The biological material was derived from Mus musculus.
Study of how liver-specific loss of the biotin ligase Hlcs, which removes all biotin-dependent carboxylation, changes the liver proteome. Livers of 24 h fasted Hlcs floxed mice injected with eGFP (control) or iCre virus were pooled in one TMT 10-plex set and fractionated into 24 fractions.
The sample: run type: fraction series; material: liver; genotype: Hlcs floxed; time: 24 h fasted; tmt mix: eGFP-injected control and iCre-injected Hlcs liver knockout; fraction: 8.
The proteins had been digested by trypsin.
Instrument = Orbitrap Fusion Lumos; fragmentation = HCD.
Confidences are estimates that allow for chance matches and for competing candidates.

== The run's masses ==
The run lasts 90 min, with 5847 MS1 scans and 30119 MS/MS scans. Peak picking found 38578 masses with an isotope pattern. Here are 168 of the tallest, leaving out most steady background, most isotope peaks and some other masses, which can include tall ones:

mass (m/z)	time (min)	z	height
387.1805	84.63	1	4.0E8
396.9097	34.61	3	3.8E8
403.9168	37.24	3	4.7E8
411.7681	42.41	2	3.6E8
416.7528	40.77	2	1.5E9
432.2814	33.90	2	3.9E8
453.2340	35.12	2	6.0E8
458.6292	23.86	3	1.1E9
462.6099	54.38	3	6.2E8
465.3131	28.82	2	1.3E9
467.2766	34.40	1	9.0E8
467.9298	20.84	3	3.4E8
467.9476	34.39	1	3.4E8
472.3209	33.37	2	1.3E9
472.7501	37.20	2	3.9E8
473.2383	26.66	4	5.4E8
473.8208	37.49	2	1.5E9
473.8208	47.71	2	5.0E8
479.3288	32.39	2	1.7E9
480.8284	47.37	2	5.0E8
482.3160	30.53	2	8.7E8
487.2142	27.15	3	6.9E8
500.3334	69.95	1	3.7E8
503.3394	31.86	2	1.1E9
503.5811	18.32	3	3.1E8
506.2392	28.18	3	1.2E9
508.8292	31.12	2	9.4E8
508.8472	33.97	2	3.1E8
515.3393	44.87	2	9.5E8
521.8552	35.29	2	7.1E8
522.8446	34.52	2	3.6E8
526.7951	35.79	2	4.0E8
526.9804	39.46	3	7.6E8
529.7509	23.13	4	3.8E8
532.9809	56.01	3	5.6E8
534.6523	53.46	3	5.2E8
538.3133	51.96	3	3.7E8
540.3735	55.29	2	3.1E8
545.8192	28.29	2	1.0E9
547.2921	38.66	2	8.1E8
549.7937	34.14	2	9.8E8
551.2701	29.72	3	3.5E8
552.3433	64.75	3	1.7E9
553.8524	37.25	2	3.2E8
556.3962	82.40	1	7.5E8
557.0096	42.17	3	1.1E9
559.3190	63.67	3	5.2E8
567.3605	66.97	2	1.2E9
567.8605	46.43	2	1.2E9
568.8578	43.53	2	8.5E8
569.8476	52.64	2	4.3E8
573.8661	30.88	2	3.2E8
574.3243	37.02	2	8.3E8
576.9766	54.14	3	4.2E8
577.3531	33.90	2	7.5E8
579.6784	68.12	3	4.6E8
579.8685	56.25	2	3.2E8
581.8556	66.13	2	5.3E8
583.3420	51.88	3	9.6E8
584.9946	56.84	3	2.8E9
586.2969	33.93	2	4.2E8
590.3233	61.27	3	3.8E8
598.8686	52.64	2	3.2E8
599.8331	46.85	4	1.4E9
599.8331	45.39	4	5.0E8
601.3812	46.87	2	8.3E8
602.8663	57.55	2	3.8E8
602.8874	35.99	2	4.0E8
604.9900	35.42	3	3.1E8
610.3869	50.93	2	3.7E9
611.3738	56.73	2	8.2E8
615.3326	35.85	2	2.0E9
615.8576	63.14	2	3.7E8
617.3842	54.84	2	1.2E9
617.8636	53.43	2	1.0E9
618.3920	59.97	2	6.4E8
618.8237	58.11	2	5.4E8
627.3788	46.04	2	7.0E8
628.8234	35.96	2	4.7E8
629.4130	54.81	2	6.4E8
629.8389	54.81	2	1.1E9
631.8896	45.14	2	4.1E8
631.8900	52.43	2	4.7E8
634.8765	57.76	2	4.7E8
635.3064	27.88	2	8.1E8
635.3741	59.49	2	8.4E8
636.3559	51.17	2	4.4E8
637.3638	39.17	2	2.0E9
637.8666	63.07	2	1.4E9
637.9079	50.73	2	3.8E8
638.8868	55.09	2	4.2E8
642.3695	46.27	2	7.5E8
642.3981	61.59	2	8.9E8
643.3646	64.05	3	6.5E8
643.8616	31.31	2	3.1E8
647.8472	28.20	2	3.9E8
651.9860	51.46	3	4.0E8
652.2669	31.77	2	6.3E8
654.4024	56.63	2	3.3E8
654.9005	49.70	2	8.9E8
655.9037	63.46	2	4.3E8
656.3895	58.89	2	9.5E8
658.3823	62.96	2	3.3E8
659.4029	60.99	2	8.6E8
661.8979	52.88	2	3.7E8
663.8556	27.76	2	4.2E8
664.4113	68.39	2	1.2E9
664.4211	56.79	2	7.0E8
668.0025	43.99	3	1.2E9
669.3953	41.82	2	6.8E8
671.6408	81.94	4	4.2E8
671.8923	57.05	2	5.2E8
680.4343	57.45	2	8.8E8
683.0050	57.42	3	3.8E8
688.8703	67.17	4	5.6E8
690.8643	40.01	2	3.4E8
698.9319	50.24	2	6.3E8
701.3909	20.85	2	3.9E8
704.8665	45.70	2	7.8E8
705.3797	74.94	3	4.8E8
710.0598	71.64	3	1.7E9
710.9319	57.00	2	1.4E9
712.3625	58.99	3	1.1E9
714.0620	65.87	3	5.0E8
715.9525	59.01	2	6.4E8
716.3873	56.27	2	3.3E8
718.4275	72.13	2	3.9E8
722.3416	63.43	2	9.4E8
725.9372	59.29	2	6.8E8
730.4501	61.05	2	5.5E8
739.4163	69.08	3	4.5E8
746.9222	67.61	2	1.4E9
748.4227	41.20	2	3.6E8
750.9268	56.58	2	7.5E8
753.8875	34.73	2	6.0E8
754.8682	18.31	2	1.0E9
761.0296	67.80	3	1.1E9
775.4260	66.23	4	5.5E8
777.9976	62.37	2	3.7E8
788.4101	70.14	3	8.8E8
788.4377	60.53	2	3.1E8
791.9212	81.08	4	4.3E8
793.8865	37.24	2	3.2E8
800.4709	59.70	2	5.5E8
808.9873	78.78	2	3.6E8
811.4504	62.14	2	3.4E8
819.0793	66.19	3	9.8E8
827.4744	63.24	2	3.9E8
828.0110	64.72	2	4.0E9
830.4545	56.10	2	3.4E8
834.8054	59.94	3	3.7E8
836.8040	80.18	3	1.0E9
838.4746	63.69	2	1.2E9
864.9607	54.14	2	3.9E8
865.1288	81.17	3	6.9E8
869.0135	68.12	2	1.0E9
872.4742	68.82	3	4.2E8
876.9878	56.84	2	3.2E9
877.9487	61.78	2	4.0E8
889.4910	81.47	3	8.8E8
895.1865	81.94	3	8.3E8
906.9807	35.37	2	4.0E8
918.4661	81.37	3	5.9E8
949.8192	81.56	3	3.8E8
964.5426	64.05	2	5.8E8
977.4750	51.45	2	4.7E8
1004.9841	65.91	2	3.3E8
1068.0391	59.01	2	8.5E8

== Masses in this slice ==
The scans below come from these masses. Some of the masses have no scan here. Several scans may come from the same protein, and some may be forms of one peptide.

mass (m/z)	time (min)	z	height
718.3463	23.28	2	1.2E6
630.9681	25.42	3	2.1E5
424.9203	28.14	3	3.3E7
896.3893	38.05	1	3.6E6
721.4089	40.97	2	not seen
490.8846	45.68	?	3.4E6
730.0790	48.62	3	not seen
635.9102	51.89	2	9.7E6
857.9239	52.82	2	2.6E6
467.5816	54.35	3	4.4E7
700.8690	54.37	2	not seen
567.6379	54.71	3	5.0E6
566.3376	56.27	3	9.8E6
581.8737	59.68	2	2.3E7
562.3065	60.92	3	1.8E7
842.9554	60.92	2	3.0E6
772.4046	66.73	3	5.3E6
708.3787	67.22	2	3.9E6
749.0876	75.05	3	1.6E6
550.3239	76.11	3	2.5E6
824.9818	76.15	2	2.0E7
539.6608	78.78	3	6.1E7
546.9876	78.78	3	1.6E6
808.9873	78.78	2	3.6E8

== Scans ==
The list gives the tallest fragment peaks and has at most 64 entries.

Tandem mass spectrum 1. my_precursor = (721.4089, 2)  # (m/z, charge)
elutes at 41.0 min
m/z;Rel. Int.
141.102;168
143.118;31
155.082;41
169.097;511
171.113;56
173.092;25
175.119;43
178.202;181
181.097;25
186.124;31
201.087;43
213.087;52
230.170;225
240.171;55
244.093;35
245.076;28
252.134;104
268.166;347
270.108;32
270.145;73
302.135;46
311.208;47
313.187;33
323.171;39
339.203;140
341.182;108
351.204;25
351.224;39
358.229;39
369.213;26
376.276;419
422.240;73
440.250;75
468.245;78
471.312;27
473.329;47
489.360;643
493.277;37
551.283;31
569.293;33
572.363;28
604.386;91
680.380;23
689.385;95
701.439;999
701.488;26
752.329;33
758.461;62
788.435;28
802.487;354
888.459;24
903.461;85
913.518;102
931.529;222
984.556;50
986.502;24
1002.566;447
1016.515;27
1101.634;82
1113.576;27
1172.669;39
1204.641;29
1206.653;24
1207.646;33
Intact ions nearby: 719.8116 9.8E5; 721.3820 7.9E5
Matches: unassigned

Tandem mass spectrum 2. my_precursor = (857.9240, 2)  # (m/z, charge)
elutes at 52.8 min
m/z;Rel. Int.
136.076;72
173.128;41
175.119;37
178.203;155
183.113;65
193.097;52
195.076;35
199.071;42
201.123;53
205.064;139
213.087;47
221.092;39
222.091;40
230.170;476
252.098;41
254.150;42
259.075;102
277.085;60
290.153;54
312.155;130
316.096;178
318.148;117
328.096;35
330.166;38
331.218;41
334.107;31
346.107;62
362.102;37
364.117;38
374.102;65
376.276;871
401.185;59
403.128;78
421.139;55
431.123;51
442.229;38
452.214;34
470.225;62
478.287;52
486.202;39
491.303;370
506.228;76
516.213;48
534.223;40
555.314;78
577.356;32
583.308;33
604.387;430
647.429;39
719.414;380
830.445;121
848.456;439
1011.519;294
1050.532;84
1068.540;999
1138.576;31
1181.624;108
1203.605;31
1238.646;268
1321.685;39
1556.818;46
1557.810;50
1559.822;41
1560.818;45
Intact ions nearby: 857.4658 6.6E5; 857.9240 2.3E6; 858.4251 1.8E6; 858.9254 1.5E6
Matches:
- LSEM(ox)GLGYEDIDK(tmt) | near certain, 99%
Source protein: Succinyl-CoA:glutarate CoA-transferase (Sugct, Q7TNE1)
Matched peaks:
1068.540 → y7
376.276 → y1
230.170 → intact tag
848.456 → y5
604.387 → y3
719.414 → y4
491.303 → y2
1011.519 → y6
1238.646 → y9
316.096 → int EM(ox)G-H2O
205.064 → int M(ox)G
312.155 → b3-H2O
830.445 → y5-H2O
318.148 → int M(ox)GL
1181.624 → y8
259.075 → int EM(ox)-H2O
1050.532 → y7-H2O
506.228 → a5
136.076 → imm(Y)
183.113 → b2-H2O
470.225 → b5-CH4SO
346.107 → int SEM(ox)-H2O
277.085 → int EM(ox)
421.139 → int SEM(ox)G
201.123 → b2
193.097 → int GY-CO
516.213 → b5-H2O
173.128 → a2
534.223 → b5
1321.685 → y10-CH4SO
221.092 → int GY
364.117 → int SEM(ox)
330.166 → b3
583.308 → b6-CH4SO
334.107 → int EM(ox)G

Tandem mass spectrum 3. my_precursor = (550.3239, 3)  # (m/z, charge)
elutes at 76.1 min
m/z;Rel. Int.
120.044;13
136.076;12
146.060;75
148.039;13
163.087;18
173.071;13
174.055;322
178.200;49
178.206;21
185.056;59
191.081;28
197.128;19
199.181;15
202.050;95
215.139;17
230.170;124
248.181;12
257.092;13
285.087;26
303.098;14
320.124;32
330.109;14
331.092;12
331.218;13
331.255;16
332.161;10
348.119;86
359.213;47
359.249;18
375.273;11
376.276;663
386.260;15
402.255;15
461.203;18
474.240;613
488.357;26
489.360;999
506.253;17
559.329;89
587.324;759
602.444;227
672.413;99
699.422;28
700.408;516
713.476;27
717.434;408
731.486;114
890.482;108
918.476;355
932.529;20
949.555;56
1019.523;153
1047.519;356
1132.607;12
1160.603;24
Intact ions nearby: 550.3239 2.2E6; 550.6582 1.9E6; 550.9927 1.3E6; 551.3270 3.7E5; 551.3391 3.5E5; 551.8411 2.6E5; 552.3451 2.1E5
Matches:
- (tmt)-EDLIW(diox)EILK(tmt) | very likely, 90%
Source protein: Serotransferrin (Tf, Q921I1)
Matched peaks:
489.360 → y2
587.324 → b3
376.276 → y1
474.240 → b2
700.408 → b4
1047.519 → b6
918.476 → b5
602.444 → y3
1019.523 → a6
230.170 → intact tag
731.486 → y4
890.482 → a5
672.413 → a4
559.329 → a3
348.119 → int W(diox)E
949.555 → y5
359.213 → b1
320.124 → int W(diox)E-CO
713.476 → y4-H2O
1160.603 → b7
932.529 → y5-NH3
461.203 → int IW(diox)E
359.249 → y1-NH3
330.109 → int W(diox)E-H2O
331.218 → a1
1132.607 → a7
332.161 → int IW(diox)

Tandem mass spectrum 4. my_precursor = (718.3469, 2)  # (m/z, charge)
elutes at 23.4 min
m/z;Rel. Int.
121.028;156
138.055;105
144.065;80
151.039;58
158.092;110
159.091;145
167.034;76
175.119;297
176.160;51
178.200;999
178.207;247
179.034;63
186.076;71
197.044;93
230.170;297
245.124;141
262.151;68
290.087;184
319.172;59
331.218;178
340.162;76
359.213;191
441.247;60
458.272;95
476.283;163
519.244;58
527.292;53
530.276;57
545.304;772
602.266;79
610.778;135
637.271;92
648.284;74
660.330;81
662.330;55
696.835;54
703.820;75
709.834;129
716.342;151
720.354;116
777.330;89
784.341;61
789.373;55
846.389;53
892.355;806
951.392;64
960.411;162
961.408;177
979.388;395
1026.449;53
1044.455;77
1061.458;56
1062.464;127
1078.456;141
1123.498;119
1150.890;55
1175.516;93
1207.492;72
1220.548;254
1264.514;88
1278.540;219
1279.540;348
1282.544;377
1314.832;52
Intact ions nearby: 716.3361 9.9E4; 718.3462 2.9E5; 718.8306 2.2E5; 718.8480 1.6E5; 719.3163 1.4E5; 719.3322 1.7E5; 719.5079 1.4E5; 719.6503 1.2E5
Matches:
- (tmt)-ENGADEDTISR | near certain, 99%
Source protein: Mitogen-activated protein kinase kinase kinase 5 (Map3k5, O35099)
Matched peaks:
230.170 → intact tag
175.119 → y1
359.213 → b1
331.218 → a1
961.408 → b7 iso1
476.283 → y4
960.411 → b7
716.342 → b5
245.124 → y2-NH3
709.834 → prec-NH3²⁺
720.354 → y6
158.092 → y1-NH3
458.272 → y4-H2O
262.151 → y2
530.276 → b3
1061.458 → b8
Probably mixed in: (tmt)-EC(cam)EEDSPVSR, charge 2, m/z 718.83; its peaks: b2 519.244, y5 545.304, b3 648.284, y6 660.330, b4 777.330, y7 789.373, b5 892.355, b6 979.388, b8 1175.516

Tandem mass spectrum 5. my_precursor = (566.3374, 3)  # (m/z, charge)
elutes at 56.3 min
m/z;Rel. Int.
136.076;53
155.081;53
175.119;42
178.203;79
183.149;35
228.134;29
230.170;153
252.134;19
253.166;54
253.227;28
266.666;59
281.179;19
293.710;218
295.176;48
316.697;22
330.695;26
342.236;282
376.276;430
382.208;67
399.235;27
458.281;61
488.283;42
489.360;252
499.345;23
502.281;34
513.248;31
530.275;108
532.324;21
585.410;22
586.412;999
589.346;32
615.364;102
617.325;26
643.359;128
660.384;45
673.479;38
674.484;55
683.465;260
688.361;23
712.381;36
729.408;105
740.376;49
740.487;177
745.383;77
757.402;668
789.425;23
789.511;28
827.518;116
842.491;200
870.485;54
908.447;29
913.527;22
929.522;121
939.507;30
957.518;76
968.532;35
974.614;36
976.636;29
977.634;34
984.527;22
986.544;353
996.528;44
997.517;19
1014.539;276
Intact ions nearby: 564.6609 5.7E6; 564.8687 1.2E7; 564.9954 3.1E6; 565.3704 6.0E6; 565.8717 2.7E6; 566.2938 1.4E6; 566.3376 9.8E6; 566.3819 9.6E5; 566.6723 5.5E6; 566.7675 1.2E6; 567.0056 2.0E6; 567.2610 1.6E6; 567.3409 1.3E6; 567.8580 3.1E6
Matches:
- LREMLNISGPPLK(tmt) | near certain, 99%
Source protein: Cytosol aminopeptidase (Lap3, Q9CPY7)
Matched peaks:
586.412 → y3
757.402 → b6
376.276 → y1
986.544 → a9
342.236 → y4²⁺
1014.539 → b9
683.465 → y4
489.360 → y2
293.710 → y3²⁺
842.491 → a7
740.487 → y5
230.170 → intact tag
643.359 → b5
929.522 → a8
827.518 → y6
530.275 → b4
729.408 → a6
615.364 → a5
957.518 → b8
382.208 → b3-NH3
253.166 → b2-NH3
870.485 → b7
155.081 → int GP
740.376 → b6-NH3
996.528 → b9-H2O
502.281 → a4
513.248 → b4-NH3
939.507 → b8-H2O
228.134 → int LN
399.235 → b3
252.134 → int GPP
997.517 → b9-NH3

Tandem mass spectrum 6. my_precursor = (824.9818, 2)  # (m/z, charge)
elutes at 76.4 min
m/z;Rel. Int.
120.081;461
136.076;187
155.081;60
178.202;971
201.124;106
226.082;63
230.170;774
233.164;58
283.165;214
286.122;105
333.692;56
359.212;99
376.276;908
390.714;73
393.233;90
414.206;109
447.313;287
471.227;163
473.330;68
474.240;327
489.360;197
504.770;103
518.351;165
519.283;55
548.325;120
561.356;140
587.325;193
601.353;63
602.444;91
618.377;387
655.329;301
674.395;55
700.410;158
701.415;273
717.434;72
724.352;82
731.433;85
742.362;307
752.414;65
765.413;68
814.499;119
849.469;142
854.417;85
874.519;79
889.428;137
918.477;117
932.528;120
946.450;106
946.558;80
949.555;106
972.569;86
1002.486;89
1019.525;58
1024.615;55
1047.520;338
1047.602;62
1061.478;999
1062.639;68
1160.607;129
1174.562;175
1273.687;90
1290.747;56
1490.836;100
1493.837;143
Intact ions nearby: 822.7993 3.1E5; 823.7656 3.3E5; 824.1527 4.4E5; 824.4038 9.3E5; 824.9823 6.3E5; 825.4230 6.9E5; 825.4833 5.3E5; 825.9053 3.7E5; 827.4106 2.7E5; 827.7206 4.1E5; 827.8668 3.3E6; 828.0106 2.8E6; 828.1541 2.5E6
The same neutral mass as scan 3, in a different charge state and at about the same time. Recurring here: scan 3's b4, b5, b6, b7, y1, y2, y3 and y5.
Matches:
- (tmt)-EDLIW(diox)EILK(tmt) | very likely, 90%
Source protein: Serotransferrin (Tf, Q921I1)
Matched peaks:
376.276 → y1
230.170 → intact tag
1047.520 → b6
474.240 → b2
489.360 → y2
587.325 → b3
700.410 → b4
1160.607 → b7
932.528 → y5-NH3
918.477 → b5
949.555 → y5
359.212 → b1
602.444 → y3
1273.687 → b8
1062.639 → y6
1019.525 → a6
1290.747 → y8

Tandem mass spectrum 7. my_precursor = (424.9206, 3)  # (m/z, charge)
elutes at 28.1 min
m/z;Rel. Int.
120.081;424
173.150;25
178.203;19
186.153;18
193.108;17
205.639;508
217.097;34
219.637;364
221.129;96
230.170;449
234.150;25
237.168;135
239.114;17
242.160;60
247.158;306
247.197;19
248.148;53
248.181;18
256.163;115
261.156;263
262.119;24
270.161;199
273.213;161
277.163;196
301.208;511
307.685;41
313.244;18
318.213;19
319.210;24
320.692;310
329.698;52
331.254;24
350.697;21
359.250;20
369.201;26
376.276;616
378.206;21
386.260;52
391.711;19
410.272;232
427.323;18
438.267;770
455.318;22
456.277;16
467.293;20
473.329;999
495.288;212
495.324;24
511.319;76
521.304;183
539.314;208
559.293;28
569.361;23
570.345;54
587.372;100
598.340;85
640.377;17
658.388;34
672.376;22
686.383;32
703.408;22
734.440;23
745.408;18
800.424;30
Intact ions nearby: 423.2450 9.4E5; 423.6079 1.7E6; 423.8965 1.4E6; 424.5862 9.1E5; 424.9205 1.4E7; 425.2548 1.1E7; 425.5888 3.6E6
Matches:
- (tmt)-AHTFNPK(tmt) | near certain, 99%
Source protein: Cytosol aminopeptidase (Lap3, Q9CPY7)
Matched peaks:
473.329 → y2
438.267 → b2
376.276 → y1
301.208 → b1
230.170 → intact tag
120.081 → imm(F)
219.637 → b2²⁺
261.156 → b3-H2O²⁺
410.272 → a2
539.314 → b3
270.161 → b3²⁺
521.304 → b3-H2O
273.213 → a1
237.168 → y2²⁺
587.372 → y3
511.319 → a3
570.345 → y3-NH3
658.388 → a4
686.383 → b4
800.424 → b5
262.119 → int FN
734.440 → y4
569.361 → y3-H2O
455.318 → y2-H2O
359.250 → y1-NH3
391.711 → b5-H2O²⁺
239.114 → int HT

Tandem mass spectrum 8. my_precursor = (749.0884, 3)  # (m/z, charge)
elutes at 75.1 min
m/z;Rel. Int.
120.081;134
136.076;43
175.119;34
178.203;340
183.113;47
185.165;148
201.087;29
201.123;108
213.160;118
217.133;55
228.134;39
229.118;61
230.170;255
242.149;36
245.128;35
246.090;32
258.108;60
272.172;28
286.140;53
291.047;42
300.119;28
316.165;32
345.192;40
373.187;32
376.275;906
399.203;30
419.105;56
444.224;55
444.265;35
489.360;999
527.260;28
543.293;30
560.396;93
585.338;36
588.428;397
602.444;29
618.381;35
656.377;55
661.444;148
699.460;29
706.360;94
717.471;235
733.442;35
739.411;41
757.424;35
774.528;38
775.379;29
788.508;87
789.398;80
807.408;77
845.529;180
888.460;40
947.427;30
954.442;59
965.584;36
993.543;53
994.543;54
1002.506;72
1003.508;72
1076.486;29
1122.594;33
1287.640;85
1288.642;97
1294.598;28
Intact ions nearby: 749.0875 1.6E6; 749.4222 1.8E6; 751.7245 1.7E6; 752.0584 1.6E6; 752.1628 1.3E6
Matches:
- VLAGPFATMNLGDLGAEVIK(tmt) | near certain, 99%
Source protein: Succinyl-CoA:glutarate CoA-transferase (Sugct, Q7TNE1)
Matched peaks:
489.360 → y2
376.275 → y1
588.428 → y3
230.170 → intact tag
717.471 → y4
845.529 → y6
185.165 → a2
120.081 → imm(F)
213.160 → b2
201.123 → int DL-CO
1288.642 → b13 iso1
788.508 → y5
1287.640 → b13
1002.506 → b10
1003.508 → b10 iso1
229.118 → int DL
258.108 → int GAE
656.377 → b7
217.133 → int PF-CO
286.140 → int LGD
739.411 → b8-H2O
888.460 → b9
228.134 → int NL
242.149 → int LAG
585.338 → b6
757.424 → b8
245.128 → int PF
246.090 → int MN
316.165 → int PFA
373.187 → int AGPF
201.087 → int AE
699.460 → y4-H2O

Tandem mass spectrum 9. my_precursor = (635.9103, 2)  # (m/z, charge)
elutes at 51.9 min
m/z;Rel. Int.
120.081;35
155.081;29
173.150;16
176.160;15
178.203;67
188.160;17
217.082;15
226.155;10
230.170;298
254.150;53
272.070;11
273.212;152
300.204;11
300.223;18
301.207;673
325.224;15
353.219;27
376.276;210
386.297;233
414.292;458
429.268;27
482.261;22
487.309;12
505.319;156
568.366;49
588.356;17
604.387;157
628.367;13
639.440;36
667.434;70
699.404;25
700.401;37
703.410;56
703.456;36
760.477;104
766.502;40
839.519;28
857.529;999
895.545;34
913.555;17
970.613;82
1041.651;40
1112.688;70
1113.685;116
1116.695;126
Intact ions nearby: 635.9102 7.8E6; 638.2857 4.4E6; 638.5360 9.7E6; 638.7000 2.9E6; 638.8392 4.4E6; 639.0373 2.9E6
Matches:
- (tmt)-AIPGVVEK(tmt) | near certain, 99%
Source protein: Exosome RNA helicase MTR4 (Mtrex, Q9CZU3)
Matched peaks:
857.529 → y6
301.207 → b1
414.292 → b2
230.170 → intact tag
386.297 → a2
376.276 → y1
604.387 → y3
505.319 → y2
273.212 → a1
760.477 → y5
970.613 → y7
667.434 → b5
254.150 → int PGV
568.366 → b4
766.502 → b6
639.440 → a5
703.456 → y4
895.545 → b7
155.081 → int PG
839.519 → y6-H2O
353.219 → int PGVV
429.268 → y6²⁺
482.261 → int PGVVE
487.309 → y2-H2O

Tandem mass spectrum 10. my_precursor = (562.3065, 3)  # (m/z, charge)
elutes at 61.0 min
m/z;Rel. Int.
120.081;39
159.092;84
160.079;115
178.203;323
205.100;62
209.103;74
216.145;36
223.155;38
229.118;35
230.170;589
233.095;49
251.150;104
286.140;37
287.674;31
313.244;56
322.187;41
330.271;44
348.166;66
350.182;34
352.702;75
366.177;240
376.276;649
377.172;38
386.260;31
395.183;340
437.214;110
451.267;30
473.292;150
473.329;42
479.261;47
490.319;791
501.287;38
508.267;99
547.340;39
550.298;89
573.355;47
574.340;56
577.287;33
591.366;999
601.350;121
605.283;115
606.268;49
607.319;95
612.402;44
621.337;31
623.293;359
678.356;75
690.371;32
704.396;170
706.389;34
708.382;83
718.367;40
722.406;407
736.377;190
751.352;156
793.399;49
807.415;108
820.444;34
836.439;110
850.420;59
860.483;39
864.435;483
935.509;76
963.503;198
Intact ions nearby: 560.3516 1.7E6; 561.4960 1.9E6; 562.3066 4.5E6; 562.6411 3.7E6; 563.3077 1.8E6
Matches:
- WAHLDIAGVMTNK(tmt) | near certain, 99%
Source protein: Cytosol aminopeptidase (Lap3, Q9CPY7)
Matched peaks:
591.366 → y3
490.319 → y2
376.276 → y1
230.170 → intact tag
864.435 → b8
722.406 → y4
623.293 → b5
395.183 → b3
366.177 → int HLD
963.503 → b9
736.377 → b6
704.396 → y4-H2O
473.292 → y2-NH3
605.283 → b5-H2O
836.439 → a8
437.214 → int AHLD
807.415 → b7
251.150 → int HL
508.267 → b4
159.092 → imm(W)
708.382 → a6
935.509 → a9
352.702 → y4-H2O²⁺
209.103 → int AH
205.100 → int MT-CO
574.340 → y3-NH3
233.095 → int MT
573.355 → y3-H2O
479.261 → int HLDI
322.187 → int AHL
718.367 → b6-H2O
860.483 → y6-H2O
377.172 → b3-H2O
223.155 → int HL-CO
229.118 → int LD
287.674 → y3-NH3²⁺

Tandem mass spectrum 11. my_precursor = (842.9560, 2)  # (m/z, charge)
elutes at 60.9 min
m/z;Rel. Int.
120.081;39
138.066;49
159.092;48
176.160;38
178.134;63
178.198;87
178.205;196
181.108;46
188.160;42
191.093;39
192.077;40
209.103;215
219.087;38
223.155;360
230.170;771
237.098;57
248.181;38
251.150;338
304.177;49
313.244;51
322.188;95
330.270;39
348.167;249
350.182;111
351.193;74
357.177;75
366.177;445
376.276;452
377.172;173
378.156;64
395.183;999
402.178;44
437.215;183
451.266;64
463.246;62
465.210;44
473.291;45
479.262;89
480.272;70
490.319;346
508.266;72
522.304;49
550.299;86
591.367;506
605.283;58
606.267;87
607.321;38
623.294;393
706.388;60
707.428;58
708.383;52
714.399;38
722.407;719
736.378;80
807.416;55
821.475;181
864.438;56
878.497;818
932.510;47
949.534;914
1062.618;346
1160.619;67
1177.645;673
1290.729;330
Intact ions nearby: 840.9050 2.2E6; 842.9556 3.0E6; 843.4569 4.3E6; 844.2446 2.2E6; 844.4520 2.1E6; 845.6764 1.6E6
The same neutral mass as scan 10, in a different charge state and at about the same time. The peaks in common include that scan's b5, b6, b7, b8, y1, y2, y3 and y4.
Matches:
- WAHLDIAGVMTNK(tmt) | near certain, 99%
Source protein: Cytosol aminopeptidase (Lap3, Q9CPY7)
Matched peaks:
395.183 → b3
949.534 → y7
878.497 → y6
230.170 → intact tag
722.407 → y4
1177.645 → y9
591.367 → y3
376.276 → y1
366.177 → int HLD
623.294 → b5
223.155 → int HL-CO
490.319 → y2
1062.618 → y8
251.150 → int HL
1290.729 → y10
209.103 → int AH
437.215 → int AHLD
821.475 → y5
377.172 → b3-H2O
322.188 → int AHL
479.262 → int HLDI
736.378 → b6
357.177 → int DIAG
508.266 → b4
480.272 → a4
1160.619 → y9-NH3
605.283 → b5-H2O
864.438 → b8
807.416 → b7
708.383 → a6
159.092 → imm(W)
932.510 → y7-NH3
181.108 → int AH-CO
473.291 → y2-NH3
714.399 → y11²⁺

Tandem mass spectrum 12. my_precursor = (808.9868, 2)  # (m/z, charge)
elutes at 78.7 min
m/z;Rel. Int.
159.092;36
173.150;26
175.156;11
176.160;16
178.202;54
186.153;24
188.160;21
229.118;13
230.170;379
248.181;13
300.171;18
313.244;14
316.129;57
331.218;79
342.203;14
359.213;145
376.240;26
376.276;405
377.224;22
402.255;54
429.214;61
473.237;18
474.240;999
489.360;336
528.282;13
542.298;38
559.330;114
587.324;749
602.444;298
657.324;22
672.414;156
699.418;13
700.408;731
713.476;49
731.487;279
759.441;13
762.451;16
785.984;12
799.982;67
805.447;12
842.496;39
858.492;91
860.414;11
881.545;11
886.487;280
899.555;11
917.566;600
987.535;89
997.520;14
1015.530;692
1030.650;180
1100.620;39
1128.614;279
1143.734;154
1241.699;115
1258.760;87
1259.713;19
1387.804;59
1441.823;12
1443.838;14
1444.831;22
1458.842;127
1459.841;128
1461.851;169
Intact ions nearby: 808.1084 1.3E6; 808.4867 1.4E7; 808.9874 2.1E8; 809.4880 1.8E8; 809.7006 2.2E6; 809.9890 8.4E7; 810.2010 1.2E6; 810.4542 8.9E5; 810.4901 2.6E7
Compared with scan 6, this peptide measures about 31.99 Da lighter. The peaks in common include that scan's b1, b2, b3, b4, y1, y2 and y3. Shifted by that mass: that scan's b5 to 886.487, b6 to 1015.530, b7 to 1128.614, b8 to 1241.699, y5 to 917.566.
Matches:
- (tmt)-EDLIWEILK(tmt) | near certain, 99%
Source protein: Serotransferrin (Tf, Q921I1)
Matched peaks:
474.240 → b2
587.324 → b3
700.408 → b4
1015.530 → b6
917.566 → y5
376.276 → y1
230.170 → intact tag
489.360 → y2
602.444 → y3
886.487 → b5
1128.614 → b7
731.487 → y4
1030.650 → y6
672.414 → a4
1143.734 → y7
359.213 → b1
1241.699 → b8
559.330 → a3
858.492 → a5
987.535 → a6
1258.760 → y8
331.218 → a1
799.982 → prec-H2O²⁺
429.214 → int IWE
316.129 → int WE
713.476 → y4-H2O
1100.620 → a7
542.298 → int LIWE
159.092 → imm(W)
300.171 → int IW
342.203 → int DLI
997.520 → b6-H2O
528.282 → int DLIW
229.118 → int DL
899.555 → y5-H2O

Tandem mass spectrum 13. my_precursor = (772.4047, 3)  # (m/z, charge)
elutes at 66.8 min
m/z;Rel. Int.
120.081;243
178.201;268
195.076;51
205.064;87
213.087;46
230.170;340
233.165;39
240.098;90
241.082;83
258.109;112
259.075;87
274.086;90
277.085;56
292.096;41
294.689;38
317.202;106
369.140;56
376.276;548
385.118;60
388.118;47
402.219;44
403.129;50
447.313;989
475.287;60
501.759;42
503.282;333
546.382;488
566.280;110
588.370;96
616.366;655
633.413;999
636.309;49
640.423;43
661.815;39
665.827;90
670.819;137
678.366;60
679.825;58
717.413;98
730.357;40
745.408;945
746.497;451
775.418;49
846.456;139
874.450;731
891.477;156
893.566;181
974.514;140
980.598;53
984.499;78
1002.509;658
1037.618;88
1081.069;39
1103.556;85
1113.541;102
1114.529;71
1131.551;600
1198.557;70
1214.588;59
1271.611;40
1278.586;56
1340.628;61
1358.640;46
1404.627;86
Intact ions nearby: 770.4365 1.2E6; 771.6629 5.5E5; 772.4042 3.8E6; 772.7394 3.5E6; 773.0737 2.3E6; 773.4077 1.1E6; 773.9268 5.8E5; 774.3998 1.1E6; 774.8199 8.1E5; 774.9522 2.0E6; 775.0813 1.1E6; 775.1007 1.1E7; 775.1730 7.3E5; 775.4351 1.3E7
Matches:
- (tmt)-SWIEEQEM(ox)GSFLSVAK(tmt) | near certain, 99%
Source protein: Cytosol aminopeptidase (Lap3, Q9CPY7)
Matched peaks:
633.413 → y4
447.313 → y2
745.408 → b4
874.450 → b5
1002.509 → b6
616.366 → b3
1131.551 → b7
376.276 → y1
546.382 → y3
746.497 → y5
230.170 → intact tag
503.282 → b2
120.081 → imm(F)
893.566 → y6
974.514 → a6
846.456 → a5
258.109 → int EQ
317.202 → b1
1113.541 → b7-H2O
717.413 → a4
588.370 → a3
240.098 → int EQ-H2O
274.086 → int M(ox)GS-H2O
1037.618 → y8
205.064 → int M(ox)G
259.075 → int EM(ox)-H2O
1404.627 → b10-H2O
1103.556 → a7
984.499 → b6-H2O
1114.529 → b7-NH3
475.287 → a2
1214.588 → b8-CH4SO
1278.586 → b8
277.085 → int EM(ox)
980.598 → y7
1358.640 → b10-CH4SO
292.096 → int M(ox)GS
1271.611 → b9-CH4SO

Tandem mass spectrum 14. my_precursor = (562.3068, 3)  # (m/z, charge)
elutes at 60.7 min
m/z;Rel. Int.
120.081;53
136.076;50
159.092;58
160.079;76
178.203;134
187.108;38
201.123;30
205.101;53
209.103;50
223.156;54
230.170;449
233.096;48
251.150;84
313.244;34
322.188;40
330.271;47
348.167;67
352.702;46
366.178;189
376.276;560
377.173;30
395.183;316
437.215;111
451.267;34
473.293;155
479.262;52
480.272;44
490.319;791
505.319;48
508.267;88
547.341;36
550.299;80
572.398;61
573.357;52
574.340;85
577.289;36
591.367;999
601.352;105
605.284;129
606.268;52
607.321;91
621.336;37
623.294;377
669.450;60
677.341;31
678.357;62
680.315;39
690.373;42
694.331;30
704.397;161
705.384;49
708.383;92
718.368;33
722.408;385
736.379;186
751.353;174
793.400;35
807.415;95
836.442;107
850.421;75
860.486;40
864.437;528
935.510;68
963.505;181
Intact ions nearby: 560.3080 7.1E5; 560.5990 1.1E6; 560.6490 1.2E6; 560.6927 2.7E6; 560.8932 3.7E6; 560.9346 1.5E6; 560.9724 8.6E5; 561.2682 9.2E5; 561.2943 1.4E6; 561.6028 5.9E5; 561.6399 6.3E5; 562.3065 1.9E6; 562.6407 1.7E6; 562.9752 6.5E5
Same precursor as scan 10 and at about the same time. Shared peaks include that scan's b6, b7, b8, b9, y1, y2, y3 and y4.
Matches:
- WAHLDIAGVMTNK(tmt) | near certain, 99%
Source protein: Cytosol aminopeptidase (Lap3, Q9CPY7)
Matched peaks:
591.367 → y3
490.319 → y2
376.276 → y1
864.437 → b8
230.170 → intact tag
722.408 → y4
623.294 → b5
395.183 → b3
366.178 → int HLD
736.379 → b6
963.505 → b9
704.397 → y4-H2O
473.293 → y2-NH3
605.284 → b5-H2O
437.215 → int AHLD
836.442 → a8
807.415 → b7
708.383 → a6
508.267 → b4
574.340 → y3-NH3
251.150 → int HL
935.510 → a9
159.092 → imm(W)
223.156 → int HL-CO
205.101 → int MT-CO
479.262 → int HLDI
573.357 → y3-H2O
209.103 → int AH
705.384 → y4-NH3
233.096 → int MT
352.702 → y4-H2O²⁺
480.272 → a4
860.486 → y6-H2O
322.188 → int AHL
718.368 → b6-H2O
377.173 → b3-H2O

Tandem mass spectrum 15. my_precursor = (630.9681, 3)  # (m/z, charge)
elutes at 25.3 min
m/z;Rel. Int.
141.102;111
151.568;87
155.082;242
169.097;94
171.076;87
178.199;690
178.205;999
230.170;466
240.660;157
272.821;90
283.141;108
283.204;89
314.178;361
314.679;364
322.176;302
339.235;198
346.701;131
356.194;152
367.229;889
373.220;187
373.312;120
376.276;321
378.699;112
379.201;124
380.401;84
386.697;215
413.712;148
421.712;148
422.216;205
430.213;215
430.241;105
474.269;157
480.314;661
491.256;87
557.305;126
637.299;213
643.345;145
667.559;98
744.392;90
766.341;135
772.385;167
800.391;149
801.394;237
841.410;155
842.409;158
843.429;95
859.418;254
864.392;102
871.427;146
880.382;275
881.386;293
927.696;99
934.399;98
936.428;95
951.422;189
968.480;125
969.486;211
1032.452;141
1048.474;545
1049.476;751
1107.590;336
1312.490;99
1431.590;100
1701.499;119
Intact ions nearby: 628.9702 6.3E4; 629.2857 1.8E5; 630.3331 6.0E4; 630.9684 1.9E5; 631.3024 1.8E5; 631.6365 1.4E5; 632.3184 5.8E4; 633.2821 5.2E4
Matches:
- (tmt)-HLM(ox)ESPANEM(diox)TPTR | very likely, 90%
Source protein: Cytosol aminopeptidase (Lap3, Q9CPY7)
Matched peaks:
367.229 → b1
480.314 → b2
1048.474 → y9
230.170 → intact tag
314.178 → b3²⁺
881.386 → y7 iso1
880.382 → y7
637.299 → y5
422.216 → b5²⁺
339.235 → a1
951.422 → y8
373.220 → y3
240.660 → b2²⁺
474.269 → y4
356.194 → y3-NH3
766.341 → y6
378.699 → b4²⁺
283.141 → int PAN
934.399 → y8-NH3
843.429 → b5

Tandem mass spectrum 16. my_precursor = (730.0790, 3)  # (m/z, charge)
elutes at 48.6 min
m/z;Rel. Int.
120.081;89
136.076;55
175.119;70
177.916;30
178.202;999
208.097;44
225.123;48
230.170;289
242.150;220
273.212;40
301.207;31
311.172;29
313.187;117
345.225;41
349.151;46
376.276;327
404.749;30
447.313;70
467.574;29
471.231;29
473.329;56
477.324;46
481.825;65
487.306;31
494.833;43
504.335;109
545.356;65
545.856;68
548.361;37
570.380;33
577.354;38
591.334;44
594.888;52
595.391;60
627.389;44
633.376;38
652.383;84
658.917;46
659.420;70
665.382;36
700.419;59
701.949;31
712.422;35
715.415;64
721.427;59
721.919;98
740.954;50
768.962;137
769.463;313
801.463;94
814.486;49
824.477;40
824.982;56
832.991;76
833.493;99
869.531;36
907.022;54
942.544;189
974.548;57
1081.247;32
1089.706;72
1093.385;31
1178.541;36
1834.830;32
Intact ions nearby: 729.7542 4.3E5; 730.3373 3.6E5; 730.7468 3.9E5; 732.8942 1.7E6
Matches: unknown

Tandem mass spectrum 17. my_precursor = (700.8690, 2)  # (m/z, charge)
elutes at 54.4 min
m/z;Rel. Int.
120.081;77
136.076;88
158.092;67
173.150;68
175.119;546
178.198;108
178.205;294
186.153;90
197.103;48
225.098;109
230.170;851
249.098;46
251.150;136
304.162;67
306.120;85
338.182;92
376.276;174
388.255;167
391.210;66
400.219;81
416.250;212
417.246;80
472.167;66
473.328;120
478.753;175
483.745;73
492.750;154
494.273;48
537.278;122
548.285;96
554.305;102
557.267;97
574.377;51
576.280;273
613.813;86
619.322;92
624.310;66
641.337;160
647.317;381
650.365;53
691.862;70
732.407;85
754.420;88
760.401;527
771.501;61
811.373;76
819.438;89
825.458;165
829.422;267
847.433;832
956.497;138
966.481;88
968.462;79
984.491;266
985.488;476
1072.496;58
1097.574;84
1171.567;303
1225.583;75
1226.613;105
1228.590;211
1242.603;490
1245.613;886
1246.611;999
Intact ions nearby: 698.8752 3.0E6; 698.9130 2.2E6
Matches:
- (tmt)-WC(cam)ALSHLER | near certain, 99%
Source protein: Serotransferrin (Tf, Q921I1)
Matched peaks:
230.170 → intact tag
847.433 → b5
175.119 → y1
760.401 → b4
985.488 → y8
647.317 → b3
576.280 → b2
829.422 → b5-H2O
984.491 → b6
416.250 → b1
388.255 → a1
825.458 → y7
641.337 → y5
492.750 → b6²⁺
956.497 → a6
251.150 → int HL
537.278 → y4-NH3
225.098 → int SH
1226.613 → b8
554.305 → y4
548.285 → a2
338.182 → int LSH
619.322 → a3
819.438 → a5
966.481 → b6-H2O
754.420 → y6
613.813 → b8²⁺
732.407 → a4
1097.574 → b7
400.219 → y3-NH3
417.246 → y3
968.462 → y8-NH3
483.745 → b6-H2O²⁺
691.862 → prec-H2O²⁺
304.162 → y2
158.092 → y1-NH3
624.310 → y5-NH3
197.103 → int SH-CO

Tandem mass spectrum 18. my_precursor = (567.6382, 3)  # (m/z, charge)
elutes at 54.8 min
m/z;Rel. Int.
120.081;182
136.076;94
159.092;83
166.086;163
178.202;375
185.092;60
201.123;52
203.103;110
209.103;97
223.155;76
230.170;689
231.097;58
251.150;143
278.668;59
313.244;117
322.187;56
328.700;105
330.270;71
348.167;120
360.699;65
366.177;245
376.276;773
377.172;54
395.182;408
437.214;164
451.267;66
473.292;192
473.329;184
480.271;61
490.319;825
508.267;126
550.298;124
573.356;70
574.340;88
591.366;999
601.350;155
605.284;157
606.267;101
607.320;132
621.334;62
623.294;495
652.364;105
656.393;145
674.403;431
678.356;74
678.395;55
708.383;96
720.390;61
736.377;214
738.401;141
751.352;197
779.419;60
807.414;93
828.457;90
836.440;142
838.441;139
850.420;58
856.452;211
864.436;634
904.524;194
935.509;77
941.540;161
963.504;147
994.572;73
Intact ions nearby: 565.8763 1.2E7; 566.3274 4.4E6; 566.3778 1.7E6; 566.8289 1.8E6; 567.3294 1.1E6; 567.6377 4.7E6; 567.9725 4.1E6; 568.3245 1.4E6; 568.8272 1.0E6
Compared with scan 14, the neutral mass is about 15.99 Da heavier. Recurring here: that scan's b5, b6, b7, b8, b9, y1, y2 and y3. Moved by the same mass: that scan's y4 to 738.401.
Matches:
- WAHLDIAGVM(ox)TNK(tmt) | near certain, 99%
Source protein: Cytosol aminopeptidase (Lap3, Q9CPY7)
Matched peaks:
591.366 → y3
490.319 → y2
376.276 → y1
230.170 → intact tag
864.436 → b8
623.294 → b5
674.403 → y4-CH4SO
395.182 → b3
366.177 → int HLD
736.377 → b6
473.292 → y2-NH3
437.214 → int AHLD
605.284 → b5-H2O
963.504 → b9
251.150 → int HL
836.440 → a8
738.401 → y4
508.267 → b4
209.103 → int AH
708.383 → a6
807.414 → b7
574.340 → y3-NH3
159.092 → imm(W)
935.509 → a9
223.155 → int HL-CO
573.356 → y3-H2O
360.699 → y4-H2O²⁺
480.271 → a4
720.390 → y4-H2O
779.419 → a7
322.187 → int AHL
377.172 → b3-H2O

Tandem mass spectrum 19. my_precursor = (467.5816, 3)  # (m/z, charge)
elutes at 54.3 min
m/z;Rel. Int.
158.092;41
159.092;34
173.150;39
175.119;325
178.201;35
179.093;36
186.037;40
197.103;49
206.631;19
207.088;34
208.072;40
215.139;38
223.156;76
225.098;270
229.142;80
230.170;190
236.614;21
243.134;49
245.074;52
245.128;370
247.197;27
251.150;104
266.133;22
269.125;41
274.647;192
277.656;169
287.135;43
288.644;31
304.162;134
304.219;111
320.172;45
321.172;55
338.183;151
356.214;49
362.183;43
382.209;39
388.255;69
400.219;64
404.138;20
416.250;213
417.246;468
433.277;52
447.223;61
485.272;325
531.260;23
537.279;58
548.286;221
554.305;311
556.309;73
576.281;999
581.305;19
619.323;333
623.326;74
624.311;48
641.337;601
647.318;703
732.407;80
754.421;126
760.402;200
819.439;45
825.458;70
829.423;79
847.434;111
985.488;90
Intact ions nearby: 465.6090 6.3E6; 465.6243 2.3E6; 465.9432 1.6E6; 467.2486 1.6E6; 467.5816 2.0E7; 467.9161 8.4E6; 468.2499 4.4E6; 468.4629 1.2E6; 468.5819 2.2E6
The same neutral mass as scan 17, at another charge and at about the same time. The peaks in common include that scan's y1, y2, y3, y4, y5, y6, y7 and y8.
Matches:
- (tmt)-WC(cam)ALSHLER | near certain, 99%
Source protein: Serotransferrin (Tf, Q921I1)
Matched peaks:
576.281 → b2
647.318 → b3
641.337 → y5
417.246 → y3
619.323 → a3
175.119 → y1
554.305 → y4
225.098 → int SH
548.286 → a2
416.250 → b1
760.402 → b4
230.170 → intact tag
277.656 → y4²⁺
338.183 → int LSH
304.162 → y2
754.421 → y6
847.434 → b5
251.150 → int HL
985.488 → y8
732.407 → a4
829.423 → b5-H2O
223.156 → int HL-CO
623.326 → y5-H2O
825.458 → y7
388.255 → a1
400.219 → y3-NH3
537.279 → y4-NH3
321.172 → y5²⁺
197.103 → int SH-CO
243.134 → int LE
624.311 → y5-NH3
320.172 → int LSH-H2O
819.439 → a5
287.135 → y2-NH3
158.092 → y1-NH3
215.139 → int LE-CO
207.088 → int SH-H2O
159.092 → imm(W)

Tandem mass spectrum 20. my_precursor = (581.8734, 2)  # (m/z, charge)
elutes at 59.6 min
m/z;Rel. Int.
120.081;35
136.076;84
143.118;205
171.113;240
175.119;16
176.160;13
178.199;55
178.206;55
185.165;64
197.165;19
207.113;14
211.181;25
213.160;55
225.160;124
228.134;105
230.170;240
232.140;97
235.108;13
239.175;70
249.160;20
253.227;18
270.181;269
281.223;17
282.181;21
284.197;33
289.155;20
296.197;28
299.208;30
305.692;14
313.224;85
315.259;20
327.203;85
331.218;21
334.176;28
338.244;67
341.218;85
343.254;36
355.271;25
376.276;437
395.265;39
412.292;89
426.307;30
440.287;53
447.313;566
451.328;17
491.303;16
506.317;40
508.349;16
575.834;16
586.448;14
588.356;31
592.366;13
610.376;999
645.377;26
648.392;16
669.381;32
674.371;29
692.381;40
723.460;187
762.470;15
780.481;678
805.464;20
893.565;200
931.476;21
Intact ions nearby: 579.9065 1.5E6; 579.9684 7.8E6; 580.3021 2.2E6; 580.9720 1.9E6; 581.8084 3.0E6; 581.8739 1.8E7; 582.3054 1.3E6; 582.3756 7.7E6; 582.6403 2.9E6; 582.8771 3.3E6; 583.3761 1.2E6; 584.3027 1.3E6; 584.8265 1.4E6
Matches:
- GLVLGIYAK(tmt) | near certain, 99%
Source protein: Cytosol aminopeptidase (Lap3, Q9CPY7)
Matched peaks:
610.376 → y3
780.481 → y5
447.313 → y2
376.276 → y1
270.181 → b3
171.113 → b2
230.170 → intact tag
143.118 → a2
893.565 → y6
723.460 → y4
412.292 → a5
136.076 → imm(Y)
185.165 → int LV-CO
213.160 → int LV
440.287 → b5
284.197 → int LGI
334.176 → int GIY
207.113 → int YA-CO
235.108 → int YA
592.366 → y3-H2O

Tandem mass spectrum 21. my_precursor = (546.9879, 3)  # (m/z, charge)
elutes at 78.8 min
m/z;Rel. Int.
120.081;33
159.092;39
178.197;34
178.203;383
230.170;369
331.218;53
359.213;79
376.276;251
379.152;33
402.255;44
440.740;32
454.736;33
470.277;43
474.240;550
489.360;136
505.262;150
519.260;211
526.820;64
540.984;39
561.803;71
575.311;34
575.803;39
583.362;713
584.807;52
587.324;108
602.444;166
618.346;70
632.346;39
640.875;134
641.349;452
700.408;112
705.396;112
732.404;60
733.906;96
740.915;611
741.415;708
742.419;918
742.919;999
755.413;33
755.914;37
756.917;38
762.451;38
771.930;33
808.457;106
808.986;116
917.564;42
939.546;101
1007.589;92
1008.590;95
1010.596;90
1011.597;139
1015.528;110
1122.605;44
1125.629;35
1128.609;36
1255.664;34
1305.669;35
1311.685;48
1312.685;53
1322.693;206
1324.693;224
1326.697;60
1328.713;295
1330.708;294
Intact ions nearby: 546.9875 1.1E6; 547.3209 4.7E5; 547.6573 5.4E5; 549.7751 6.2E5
Relative to scan 12, this peptide measures about 21.98 Da heavier. The peaks in common include scan 12's b1, b2, b3, b4, y1, y2 and y3. Shifted by that mass: that scan's y5 to 939.546.
Matches:
- (tmt)-EDLIWEILK(tmt) with a sodium ion in place of a proton (+21.982 Da) (unlocalised) | very likely, 90%
Source protein: Serotransferrin (Tf, Q921I1)
Matched peaks:
583.362 → y7²⁺
474.240 → b2
230.170 → intact tag
376.276 → y1
602.444 → y3
489.360 → y2
640.875 → y8²⁺
700.408 → b4
587.324 → b3
939.546 → y5
359.213 → b1
526.820 → y6²⁺
331.218 → a1
470.277 → y5²⁺
159.092 → imm(W)
540.984 → prec-H2O³⁺

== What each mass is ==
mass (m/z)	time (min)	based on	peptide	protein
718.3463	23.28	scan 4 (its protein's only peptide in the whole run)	(tmt)-ENGADEDTISR	Map3k5 (rests on one peptide)
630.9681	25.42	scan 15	(tmt)-HLM(ox)ESPANEM(diox)TPTR	Lap3
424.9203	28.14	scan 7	(tmt)-AHTFNPK(tmt)	Lap3
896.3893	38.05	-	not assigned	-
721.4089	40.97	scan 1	not assigned	-
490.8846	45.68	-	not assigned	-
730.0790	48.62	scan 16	not assigned	-
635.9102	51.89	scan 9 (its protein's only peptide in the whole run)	(tmt)-AIPGVVEK(tmt)	Mtrex (rests on one peptide)
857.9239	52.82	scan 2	LSEM(ox)GLGYEDIDK(tmt)	Sugct
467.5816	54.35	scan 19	(tmt)-WC(cam)ALSHLER	Tf
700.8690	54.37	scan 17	(tmt)-WC(cam)ALSHLER	Tf
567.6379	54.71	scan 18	WAHLDIAGVM(ox)TNK(tmt)	Lap3
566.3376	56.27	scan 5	LREMLNISGPPLK(tmt)	Lap3
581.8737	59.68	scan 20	GLVLGIYAK(tmt)	Lap3
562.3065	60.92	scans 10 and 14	WAHLDIAGVMTNK(tmt)	Lap3
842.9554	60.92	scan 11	WAHLDIAGVMTNK(tmt)	Lap3
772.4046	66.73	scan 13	(tmt)-SWIEEQEM(ox)GSFLSVAK(tmt)	Lap3
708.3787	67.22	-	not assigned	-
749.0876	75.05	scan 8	VLAGPFATMNLGDLGAEVIK(tmt)	Sugct
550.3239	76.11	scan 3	(tmt)-EDLIW(diox)EILK(tmt)	Tf
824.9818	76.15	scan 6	(tmt)-EDLIW(diox)EILK(tmt)	Tf
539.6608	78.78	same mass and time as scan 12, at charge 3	(tmt)-EDLIWEILK(tmt)	Tf
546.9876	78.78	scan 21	(tmt)-EDLIWEILK(tmt) plus a sodium ion in place of a proton (+21.982 Da), site not determined	Tf
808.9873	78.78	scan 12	(tmt)-EDLIWEILK(tmt)	Tf

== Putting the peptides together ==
- Scans 2 and 8: 2 peptides of Succinyl-CoA:glutarate CoA-transferase (Sugct, Q7TNE1). These scans cover residues 50-69 and 136-148 of its 436 residues.
- Scans 3, 6, 12, 17, 19 and 21: 2 peptides of Serotransferrin (Tf, Q921I1). These scans cover residues 279-287 and 362-370 of its 697 residues.
- Scans 5, 7, 10, 11, 13, 14, 15, 18 and 20: 6 peptides of Cytosol aminopeptidase (Lap3, Q9CPY7). These scans cover residues 35-43, 67-79, 201-214, 238-253, 378-384 and 477-489 of its 519 residues.